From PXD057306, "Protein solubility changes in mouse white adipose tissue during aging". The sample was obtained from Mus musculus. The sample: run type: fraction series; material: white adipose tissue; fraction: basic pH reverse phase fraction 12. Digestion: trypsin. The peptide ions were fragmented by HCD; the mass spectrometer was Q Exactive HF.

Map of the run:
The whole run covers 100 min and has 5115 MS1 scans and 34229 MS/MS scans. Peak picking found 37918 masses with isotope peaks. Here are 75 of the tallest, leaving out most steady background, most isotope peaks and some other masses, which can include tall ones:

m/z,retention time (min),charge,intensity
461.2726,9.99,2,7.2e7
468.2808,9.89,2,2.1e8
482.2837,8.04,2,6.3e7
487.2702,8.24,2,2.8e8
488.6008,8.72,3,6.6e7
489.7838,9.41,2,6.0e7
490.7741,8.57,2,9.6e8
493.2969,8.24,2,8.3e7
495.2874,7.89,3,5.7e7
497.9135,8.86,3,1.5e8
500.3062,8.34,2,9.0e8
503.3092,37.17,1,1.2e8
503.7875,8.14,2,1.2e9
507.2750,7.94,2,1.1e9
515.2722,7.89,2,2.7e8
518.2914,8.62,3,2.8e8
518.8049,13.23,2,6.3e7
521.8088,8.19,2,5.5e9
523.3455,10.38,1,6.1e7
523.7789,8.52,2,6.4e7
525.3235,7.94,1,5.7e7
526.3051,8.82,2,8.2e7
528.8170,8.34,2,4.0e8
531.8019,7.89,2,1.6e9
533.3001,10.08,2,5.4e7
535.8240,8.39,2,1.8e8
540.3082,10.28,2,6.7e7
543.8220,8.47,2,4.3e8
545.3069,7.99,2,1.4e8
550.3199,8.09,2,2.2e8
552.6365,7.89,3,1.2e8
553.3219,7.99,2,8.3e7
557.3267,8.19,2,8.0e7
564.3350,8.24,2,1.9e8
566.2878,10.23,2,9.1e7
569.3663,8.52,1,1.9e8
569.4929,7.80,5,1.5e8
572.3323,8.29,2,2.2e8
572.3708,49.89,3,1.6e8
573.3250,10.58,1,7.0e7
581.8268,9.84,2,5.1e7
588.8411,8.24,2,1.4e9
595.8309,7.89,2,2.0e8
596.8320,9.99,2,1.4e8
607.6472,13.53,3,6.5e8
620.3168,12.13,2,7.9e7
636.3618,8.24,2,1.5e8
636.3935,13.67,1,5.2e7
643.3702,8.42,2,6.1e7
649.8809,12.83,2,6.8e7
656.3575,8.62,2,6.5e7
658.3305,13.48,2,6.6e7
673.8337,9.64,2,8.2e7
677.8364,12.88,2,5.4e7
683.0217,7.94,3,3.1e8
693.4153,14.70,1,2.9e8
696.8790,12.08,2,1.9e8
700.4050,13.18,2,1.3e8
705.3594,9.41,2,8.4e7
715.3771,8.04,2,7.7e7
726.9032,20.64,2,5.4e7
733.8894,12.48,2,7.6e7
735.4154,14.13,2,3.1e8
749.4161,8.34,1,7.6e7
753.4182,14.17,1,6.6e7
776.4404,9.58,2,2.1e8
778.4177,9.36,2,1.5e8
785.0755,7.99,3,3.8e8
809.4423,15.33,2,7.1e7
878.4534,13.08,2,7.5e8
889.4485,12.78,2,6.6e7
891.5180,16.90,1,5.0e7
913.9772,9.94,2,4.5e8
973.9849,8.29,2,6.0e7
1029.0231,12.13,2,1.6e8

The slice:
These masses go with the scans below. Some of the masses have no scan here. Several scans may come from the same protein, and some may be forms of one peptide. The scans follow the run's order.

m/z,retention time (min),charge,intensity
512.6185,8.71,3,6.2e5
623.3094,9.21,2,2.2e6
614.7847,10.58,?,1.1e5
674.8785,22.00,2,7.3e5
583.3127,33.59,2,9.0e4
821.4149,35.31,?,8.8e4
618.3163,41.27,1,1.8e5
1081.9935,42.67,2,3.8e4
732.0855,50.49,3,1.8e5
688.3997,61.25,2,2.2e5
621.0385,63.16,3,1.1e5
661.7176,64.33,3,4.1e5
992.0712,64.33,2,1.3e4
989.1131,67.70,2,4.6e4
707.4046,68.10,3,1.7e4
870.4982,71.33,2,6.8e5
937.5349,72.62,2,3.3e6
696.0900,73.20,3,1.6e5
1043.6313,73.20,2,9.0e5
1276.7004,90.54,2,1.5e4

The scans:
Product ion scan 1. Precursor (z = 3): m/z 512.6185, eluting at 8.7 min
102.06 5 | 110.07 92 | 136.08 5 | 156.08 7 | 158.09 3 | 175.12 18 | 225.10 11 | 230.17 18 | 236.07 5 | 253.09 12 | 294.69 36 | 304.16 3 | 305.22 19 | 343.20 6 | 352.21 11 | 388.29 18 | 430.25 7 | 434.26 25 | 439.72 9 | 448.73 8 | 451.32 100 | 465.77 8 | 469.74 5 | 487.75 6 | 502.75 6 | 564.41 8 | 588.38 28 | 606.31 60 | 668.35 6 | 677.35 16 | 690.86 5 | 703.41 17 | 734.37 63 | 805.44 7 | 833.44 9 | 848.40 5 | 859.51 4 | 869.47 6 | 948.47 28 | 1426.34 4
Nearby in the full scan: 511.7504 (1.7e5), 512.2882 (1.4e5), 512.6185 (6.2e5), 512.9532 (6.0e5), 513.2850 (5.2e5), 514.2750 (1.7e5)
Best candidate: [TMTpro]-EGDAGVDHK[TMTpro] (confidence 0.99)
Annotated peaks: Imm-E at 102.06, Imm-H at 110.07, int. DH-CO at 225.10, int. DH at 253.09, y2 2+ at 294.69, cleaved tag at 305.22, y3-H2O 2+ at 343.20, y3 2+ at 352.21, y5 2+ at 430.25, b1 at 434.26, y1 at 451.32, y6 2+ at 465.77, y2 at 588.38, b3 at 606.31, b4 at 677.35, y3 at 703.41, b5 at 734.37, a6 at 805.44, b6 at 833.44, y5 at 859.51, b7 at 948.47

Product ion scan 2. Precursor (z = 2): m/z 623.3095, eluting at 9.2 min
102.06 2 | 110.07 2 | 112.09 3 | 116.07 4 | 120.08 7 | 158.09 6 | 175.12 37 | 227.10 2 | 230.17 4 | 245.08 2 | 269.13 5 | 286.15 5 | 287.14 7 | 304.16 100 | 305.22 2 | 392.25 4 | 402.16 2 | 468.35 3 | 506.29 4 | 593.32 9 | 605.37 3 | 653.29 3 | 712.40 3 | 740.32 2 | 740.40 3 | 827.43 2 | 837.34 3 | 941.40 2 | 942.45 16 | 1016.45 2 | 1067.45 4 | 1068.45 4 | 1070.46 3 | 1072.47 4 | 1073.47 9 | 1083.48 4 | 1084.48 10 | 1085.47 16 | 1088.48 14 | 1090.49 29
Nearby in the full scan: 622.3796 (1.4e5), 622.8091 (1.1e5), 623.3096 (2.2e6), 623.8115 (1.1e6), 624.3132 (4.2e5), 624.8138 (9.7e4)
Best candidate: [TMTpro]-SNSFSDER (confidence 0.99)
Annotated peaks: Imm-E at 102.06, Imm-R-NH3 at 112.09, Imm-F at 120.08, y1-NH3 at 158.09, y1 at 175.12, int. DE at 245.08, y2-H2O at 286.15, y2-NH3 at 287.14, y2 at 304.16, cleaved tag at 305.22, b1 at 392.25, y3-NH3 at 402.16, b2 at 506.29, b3 at 593.32, y5 at 653.29, a4 at 712.40, y6 at 740.32, b4 at 740.40, b5 at 827.43, y7-NH3 at 837.34, b6 at 942.45

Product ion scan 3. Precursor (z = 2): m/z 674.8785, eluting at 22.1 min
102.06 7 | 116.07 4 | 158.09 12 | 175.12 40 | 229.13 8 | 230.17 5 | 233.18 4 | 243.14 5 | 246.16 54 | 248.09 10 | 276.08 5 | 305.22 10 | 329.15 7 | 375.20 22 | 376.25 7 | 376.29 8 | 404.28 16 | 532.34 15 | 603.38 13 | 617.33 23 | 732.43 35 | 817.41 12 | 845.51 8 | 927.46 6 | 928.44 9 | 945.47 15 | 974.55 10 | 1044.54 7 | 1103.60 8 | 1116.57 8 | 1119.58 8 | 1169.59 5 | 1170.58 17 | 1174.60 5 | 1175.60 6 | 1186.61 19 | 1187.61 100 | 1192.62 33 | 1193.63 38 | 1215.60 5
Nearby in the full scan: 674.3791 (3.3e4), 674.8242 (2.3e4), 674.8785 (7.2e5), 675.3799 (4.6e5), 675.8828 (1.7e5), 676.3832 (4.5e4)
Best candidate: [TMTpro]-VQAELEEAR (confidence 0.99)
Annotated peaks: Imm-E at 102.06, y1-NH3 at 158.09, y1 at 175.12, y2-NH3 at 229.13, int. EL at 243.14, y2 at 246.16, cleaved tag at 305.22, int. QAE at 329.15, y3 at 375.20, a1 at 376.29, b1 at 404.28, b2 at 532.34, b3 at 603.38, y5 at 617.33, b4 at 732.43, y7 at 817.41, b5 at 845.51, y8-H2O at 927.46, y8-NH3 at 928.44, y8 at 945.47, b6 at 974.55, b7 at 1103.60

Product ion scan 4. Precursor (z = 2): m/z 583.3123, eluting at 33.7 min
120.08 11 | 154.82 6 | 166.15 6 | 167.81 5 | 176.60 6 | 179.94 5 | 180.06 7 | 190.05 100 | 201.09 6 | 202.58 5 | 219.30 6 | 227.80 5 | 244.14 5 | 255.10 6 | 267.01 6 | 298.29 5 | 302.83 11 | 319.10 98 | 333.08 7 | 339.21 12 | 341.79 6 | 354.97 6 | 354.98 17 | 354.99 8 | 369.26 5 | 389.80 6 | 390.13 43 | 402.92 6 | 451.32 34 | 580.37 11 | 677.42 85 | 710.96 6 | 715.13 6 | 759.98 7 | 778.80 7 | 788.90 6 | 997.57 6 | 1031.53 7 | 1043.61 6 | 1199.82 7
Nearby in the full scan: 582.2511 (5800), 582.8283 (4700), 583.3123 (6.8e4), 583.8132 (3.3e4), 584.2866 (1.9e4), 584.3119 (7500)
Best candidate: [Acetyl]-M[Oxidation]EAVPEK[TMTpro] (confidence 0.99)
Annotated peaks: b1 at 190.05, int. EA at 201.09, b2-CH4SO at 255.10, b2 at 319.10, b3 at 390.13, y1 at 451.32, y2 at 580.37, y3 at 677.42

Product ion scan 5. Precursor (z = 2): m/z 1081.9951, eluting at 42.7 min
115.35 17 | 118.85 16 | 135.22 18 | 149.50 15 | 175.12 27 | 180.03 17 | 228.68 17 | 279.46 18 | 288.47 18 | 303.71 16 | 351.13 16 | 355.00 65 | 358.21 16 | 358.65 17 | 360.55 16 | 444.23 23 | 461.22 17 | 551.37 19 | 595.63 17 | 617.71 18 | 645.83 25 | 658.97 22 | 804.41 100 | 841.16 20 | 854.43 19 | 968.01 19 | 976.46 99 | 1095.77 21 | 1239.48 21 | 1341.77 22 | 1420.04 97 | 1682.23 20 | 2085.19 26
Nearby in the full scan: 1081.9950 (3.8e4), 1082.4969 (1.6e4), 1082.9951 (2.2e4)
Best candidate: [TMTpro]-DTFGEMSDGDMQEQLR (confidence 0.75); or something unlisted (confidence 0.25)
Annotated peaks: y1 at 175.12, y6 at 804.41, b5 at 854.43, y8 at 976.46

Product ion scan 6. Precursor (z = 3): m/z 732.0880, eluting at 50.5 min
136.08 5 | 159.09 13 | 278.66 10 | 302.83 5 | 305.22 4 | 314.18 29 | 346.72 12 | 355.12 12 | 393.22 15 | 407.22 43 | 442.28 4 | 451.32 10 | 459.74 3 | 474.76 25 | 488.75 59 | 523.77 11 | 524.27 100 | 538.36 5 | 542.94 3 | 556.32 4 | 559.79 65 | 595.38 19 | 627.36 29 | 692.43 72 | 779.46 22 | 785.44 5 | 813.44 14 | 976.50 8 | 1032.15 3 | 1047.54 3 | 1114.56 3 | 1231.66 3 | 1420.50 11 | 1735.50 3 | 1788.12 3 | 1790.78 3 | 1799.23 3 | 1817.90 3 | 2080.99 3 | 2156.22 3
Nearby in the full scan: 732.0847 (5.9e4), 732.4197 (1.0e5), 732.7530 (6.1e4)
Best candidate: [TMTpro]-HNAWYAALALSPGSK[TMTpro] (confidence 0.99)
Annotated peaks: Imm-Y at 136.08, Imm-W at 159.09, b2 2+ at 278.66, cleaved tag at 305.22, b3 2+ at 314.18, y4 2+ at 346.72, b4 2+ at 407.22, b1 at 442.28, y1 at 451.32, b5 2+ at 488.75, b6 2+ at 524.27, y2 at 538.36, b2 at 556.32, b7 2+ at 559.79, y3 at 595.38, b3 at 627.36, y4 at 692.43, y5 at 779.46, a4 at 785.44, b4 at 813.44, b5 at 976.50, b6 at 1047.54, b8 at 1231.66

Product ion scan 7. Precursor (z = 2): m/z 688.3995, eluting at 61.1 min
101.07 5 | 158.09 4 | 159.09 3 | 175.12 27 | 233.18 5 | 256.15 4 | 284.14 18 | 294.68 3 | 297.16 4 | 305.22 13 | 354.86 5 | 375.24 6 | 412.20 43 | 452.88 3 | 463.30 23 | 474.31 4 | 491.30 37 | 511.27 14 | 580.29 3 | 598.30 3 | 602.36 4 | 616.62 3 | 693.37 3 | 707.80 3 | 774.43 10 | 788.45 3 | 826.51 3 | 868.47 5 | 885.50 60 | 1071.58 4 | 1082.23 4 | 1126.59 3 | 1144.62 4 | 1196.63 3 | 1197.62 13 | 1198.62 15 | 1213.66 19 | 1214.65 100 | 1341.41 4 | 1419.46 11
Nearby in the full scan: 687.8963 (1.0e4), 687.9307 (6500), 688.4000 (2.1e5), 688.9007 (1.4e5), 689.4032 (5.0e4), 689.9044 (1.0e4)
Best candidate: [TMTpro]-WPWQVSLR (confidence 0.99)
Annotated peaks: Imm-Q at 101.07, y1-NH3 at 158.09, Imm-W at 159.09, y1 at 175.12, cleaved tag at 305.22, y3 at 375.24, int. PWQ at 412.20, a1 at 463.30, y4 at 474.31, b1 at 491.30, int. PWQV at 511.27, int. PWQVS at 598.30, y5 at 602.36, b3 at 774.43, y6 at 788.45, y7-NH3 at 868.47, y7 at 885.50

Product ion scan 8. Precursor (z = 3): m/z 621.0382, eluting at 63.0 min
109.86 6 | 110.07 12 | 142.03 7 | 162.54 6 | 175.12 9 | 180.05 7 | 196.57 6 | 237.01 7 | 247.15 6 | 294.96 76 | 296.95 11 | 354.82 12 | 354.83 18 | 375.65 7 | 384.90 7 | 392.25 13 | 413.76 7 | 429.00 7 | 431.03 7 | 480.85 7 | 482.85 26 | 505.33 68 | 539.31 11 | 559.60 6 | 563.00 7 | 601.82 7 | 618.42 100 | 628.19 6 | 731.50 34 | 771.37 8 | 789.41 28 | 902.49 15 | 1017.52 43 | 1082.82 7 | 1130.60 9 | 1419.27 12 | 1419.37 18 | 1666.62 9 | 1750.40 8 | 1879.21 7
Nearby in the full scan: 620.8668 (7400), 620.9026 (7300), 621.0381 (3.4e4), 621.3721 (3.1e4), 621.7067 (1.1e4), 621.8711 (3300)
Best candidate: [TMTpro]-SLILLDLSYNHLR (confidence 0.99)
Annotated peaks: Imm-H at 110.07, y1 at 175.12, b1 at 392.25, b2 at 505.33, y4 at 539.31, b3 at 618.42, b4 at 731.50, y6 at 789.41, y7 at 902.49, y8 at 1017.52, y9 at 1130.60

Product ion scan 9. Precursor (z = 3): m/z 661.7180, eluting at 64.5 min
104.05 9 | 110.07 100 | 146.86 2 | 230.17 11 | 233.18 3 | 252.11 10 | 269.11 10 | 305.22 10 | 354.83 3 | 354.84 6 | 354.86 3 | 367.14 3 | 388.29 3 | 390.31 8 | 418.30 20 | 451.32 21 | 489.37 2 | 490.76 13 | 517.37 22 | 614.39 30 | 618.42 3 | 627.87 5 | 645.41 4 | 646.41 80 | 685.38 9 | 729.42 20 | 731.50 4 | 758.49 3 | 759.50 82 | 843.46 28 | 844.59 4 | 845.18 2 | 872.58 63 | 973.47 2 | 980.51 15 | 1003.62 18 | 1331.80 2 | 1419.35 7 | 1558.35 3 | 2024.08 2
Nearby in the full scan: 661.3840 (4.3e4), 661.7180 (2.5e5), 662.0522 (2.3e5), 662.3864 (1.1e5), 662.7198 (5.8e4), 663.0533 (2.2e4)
Best candidate: [TMTpro]-LVELLMHNDYK[TMTpro] (confidence 0.99)
Annotated peaks: Imm-M at 104.05, Imm-H at 110.07, int. HN at 252.11, int. MH at 269.11, cleaved tag at 305.22, int. HND at 367.14, a1 at 390.31, b1 at 418.30, y1 at 451.32, a2 at 489.37, y5 2+ at 490.76, b2 at 517.37, y2 at 614.39, a3 at 618.42, b8 2+ at 627.87, b3 at 646.41, b9 2+ at 685.38, y3 at 729.42, a4 at 731.50, b4 at 759.50, y4 at 843.46, a5 at 844.59, b5 at 872.58, y5 at 980.51, b6 at 1003.62

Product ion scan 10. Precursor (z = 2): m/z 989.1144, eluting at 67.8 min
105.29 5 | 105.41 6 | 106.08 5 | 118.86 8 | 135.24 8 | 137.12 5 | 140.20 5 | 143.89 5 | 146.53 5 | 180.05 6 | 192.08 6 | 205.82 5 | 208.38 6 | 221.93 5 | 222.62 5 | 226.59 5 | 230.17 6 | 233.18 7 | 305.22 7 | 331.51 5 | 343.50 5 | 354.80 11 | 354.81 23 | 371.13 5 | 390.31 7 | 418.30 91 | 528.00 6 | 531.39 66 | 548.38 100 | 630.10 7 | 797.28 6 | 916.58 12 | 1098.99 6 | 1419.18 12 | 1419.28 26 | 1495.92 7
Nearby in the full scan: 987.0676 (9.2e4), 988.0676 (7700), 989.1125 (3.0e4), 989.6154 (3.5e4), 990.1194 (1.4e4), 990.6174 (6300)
Best candidate: [TMTpro]-LLPAFNTPTGIPK[TMTpro] (confidence 0.90)
Annotated peaks: cleaved tag at 305.22, a1 at 390.31, b1 at 418.30, b2 at 531.39, y2 at 548.38, y6 at 916.58

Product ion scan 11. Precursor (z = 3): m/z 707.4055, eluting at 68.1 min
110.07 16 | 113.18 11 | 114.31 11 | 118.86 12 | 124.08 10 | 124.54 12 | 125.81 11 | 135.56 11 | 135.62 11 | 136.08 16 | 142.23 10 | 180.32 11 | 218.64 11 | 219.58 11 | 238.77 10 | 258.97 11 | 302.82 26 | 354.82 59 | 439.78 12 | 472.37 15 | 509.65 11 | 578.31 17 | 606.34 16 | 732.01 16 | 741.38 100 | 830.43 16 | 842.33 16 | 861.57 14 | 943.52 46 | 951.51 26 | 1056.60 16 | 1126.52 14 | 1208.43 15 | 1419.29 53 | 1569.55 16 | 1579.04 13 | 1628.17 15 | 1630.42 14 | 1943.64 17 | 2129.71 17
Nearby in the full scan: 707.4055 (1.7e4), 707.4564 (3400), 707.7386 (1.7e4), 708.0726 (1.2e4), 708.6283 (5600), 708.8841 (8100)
Best candidate: [TMTpro]-ESGYPLIILSHGLGGFR (confidence 0.90)
Annotated peaks: Imm-H at 110.07, Imm-Y at 136.08, b3 at 578.31, y6 at 606.34, b4 at 741.38, y8 at 830.43, y9 at 943.52, b6 at 951.51, y10 at 1056.60

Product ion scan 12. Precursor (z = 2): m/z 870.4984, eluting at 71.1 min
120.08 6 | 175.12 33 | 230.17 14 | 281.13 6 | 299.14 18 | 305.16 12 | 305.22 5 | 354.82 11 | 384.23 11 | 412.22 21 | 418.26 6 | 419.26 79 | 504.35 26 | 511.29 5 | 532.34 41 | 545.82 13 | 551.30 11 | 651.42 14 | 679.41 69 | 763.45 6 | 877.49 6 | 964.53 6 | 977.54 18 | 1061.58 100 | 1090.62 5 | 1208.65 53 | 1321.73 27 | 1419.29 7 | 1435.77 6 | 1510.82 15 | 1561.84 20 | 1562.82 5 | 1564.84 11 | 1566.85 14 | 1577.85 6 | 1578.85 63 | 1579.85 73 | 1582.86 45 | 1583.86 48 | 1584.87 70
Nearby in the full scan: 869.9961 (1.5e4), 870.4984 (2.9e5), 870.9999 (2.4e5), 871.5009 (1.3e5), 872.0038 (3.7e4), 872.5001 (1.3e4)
Best candidate: [TMTpro]-NIFPSNLVSAAFR (confidence 0.99)
Annotated peaks: Imm-F at 120.08, y1 at 175.12, int. PSN-H2O at 281.13, int. PSN at 299.14, y2-NH3 at 305.16, cleaved tag at 305.22, int. PSNL at 412.22, b1 at 419.26, a2 at 504.35, int. PSNLV at 511.29, b2 at 532.34, y5 at 551.30, a3 at 651.42, b3 at 679.41, y7 at 763.45, y8 at 877.49, y9 at 964.53, b6 at 977.54, y10 at 1061.58, b7 at 1090.62, y11 at 1208.65, y12 at 1321.73

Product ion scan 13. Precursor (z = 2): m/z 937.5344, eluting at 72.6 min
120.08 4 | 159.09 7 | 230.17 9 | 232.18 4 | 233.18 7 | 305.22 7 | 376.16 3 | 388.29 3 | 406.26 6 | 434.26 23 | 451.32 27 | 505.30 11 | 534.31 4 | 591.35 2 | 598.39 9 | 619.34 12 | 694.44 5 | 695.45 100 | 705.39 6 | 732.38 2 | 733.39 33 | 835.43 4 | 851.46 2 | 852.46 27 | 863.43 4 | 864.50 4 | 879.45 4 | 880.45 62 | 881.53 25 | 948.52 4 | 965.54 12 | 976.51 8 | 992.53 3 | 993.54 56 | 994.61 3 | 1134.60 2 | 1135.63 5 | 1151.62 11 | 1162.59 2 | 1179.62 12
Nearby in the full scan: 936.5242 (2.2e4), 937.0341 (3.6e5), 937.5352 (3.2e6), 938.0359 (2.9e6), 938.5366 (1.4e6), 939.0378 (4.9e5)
Best candidate: [TMTpro]-EANNFLWPFK[TMTpro] (confidence 0.99)
Annotated peaks: Imm-F at 120.08, Imm-W at 159.09, cleaved tag at 305.22, int. NNF at 376.16, a1 at 406.26, b1 at 434.26, y1 at 451.32, b2 at 505.30, a3 at 591.35, y2 at 598.39, b3 at 619.34, y3 at 695.45, a4 at 705.39, b4 at 733.39, a5 at 852.46, b5-NH3 at 863.43, y4-NH3 at 864.50, b5 at 880.45, y4 at 881.53, a6 at 965.54, b6-NH3 at 976.51, b6 at 993.54, y5 at 994.61, a7 at 1151.62, b7-NH3 at 1162.59, b7 at 1179.62

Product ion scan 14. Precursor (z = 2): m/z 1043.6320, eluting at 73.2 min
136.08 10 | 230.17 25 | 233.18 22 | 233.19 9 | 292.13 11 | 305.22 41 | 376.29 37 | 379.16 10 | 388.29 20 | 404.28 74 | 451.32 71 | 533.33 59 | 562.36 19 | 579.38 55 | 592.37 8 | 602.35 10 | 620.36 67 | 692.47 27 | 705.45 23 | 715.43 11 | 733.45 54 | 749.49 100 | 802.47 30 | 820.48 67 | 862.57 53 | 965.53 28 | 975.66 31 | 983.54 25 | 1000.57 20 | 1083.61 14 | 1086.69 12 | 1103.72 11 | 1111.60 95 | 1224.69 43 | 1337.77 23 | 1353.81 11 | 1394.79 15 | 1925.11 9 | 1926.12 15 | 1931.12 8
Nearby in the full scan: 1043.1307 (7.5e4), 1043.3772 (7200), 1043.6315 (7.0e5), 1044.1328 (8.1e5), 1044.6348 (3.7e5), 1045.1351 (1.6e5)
Best candidate: [TMTpro]-VESLSYQLLGLQK[TMTpro] (confidence 0.99)
Annotated peaks: Imm-Y at 136.08, int. YQ at 292.13, cleaved tag at 305.22, a1 at 376.29, int. SYQ at 379.16, b1 at 404.28, y1 at 451.32, b2 at 533.33, y2-NH3 at 562.36, y2 at 579.38, a3 at 592.37, b3-H2O at 602.35, b3 at 620.36, y3 at 692.47, a4 at 705.45, b4-H2O at 715.43, b4 at 733.45, y4 at 749.49, b5-H2O at 802.47, b5 at 820.48, y5 at 862.57, b6-H2O at 965.53, y6 at 975.66, b6 at 983.54, a7 at 1083.61, y7-NH3 at 1086.69, y7 at 1103.72, b7 at 1111.60, b8 at 1224.69, b9 at 1337.77, y9 at 1353.81, b10 at 1394.79

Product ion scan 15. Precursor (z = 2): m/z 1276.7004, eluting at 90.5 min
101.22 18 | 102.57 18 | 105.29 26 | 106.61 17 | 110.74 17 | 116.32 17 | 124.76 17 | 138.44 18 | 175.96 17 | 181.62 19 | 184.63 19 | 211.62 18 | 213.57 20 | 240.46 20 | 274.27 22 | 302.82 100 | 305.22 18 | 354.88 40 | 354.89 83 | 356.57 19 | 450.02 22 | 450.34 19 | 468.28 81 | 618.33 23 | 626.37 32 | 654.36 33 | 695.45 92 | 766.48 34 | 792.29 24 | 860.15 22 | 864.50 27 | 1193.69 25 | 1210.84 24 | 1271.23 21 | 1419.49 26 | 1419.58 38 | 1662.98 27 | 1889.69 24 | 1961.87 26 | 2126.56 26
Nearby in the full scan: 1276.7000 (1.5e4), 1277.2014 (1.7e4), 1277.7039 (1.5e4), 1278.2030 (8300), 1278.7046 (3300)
Best candidate: [TMTpro]-YWPLYGEDPITFAPFK[TMTpro] (confidence 0.90)
Annotated peaks: cleaved tag at 305.22, b1 at 468.28, a2 at 626.37, b2 at 654.36, y3 at 695.45, y4 at 766.48, b4 at 864.50

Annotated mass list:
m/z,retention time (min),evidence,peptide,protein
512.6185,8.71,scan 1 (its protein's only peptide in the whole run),[TMTpro]-EGDAGVDHK[TMTpro],Bltp3a (rests on one peptide)
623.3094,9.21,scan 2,[TMTpro]-SNSFSDER,Ahnak
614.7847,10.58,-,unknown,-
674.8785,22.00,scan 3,[TMTpro]-VQAELEEAR,Lmnb2
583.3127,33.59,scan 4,[Acetyl]-M[Oxidation]EAVPEK[TMTpro],Rpl7
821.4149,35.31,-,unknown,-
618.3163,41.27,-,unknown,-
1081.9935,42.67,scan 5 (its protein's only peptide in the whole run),[TMTpro]-DTFGEMSDGDMQEQLR (uncertain),"Mxra7, if the peptide is right (rests on one peptide)"
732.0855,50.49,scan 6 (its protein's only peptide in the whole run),[TMTpro]-HNAWYAALALSPGSK[TMTpro],Ldhd (rests on one peptide)
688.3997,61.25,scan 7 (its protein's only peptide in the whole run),[TMTpro]-WPWQVSLR,Tpsab1 (or a close relative) (rests on one peptide)
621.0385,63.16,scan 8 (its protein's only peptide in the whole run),[TMTpro]-SLILLDLSYNHLR,Fmod (rests on one peptide)
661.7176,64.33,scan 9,[TMTpro]-LVELLMHNDYK[TMTpro],Kpna6 (or a close relative)
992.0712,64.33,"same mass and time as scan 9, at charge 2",[TMTpro]-LVELLMHNDYK[TMTpro],Kpna6 (or a close relative)
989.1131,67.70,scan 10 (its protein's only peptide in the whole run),[TMTpro]-LLPAFNTPTGIPK[TMTpro],Man1c1 (rests on one peptide)
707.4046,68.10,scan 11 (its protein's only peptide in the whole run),[TMTpro]-ESGYPLIILSHGLGGFR,Pafah2 (rests on one peptide)
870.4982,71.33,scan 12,[TMTpro]-NIFPSNLVSAAFR,Slc1a5
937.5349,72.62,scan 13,[TMTpro]-EANNFLWPFK[TMTpro],Rpl7
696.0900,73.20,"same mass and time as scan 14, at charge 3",[TMTpro]-VESLSYQLLGLQK[TMTpro],Lmnb2
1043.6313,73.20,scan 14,[TMTpro]-VESLSYQLLGLQK[TMTpro],Lmnb2
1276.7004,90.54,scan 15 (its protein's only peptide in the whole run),[TMTpro]-YWPLYGEDPITFAPFK[TMTpro],Ptpn12 (rests on one peptide)

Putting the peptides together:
- Scans 3 and 14: 2 peptides of Lamin-B2 (Lmnb2, P21619). These scans cover residues 102-110 and 292-304 of its 596 residues.
- Scans 4 and 13: 2 peptides of Large ribosomal subunit protein uL30 (Rpl7, P14148). These scans cover residues 1-7 and 225-234 of its 270 residues.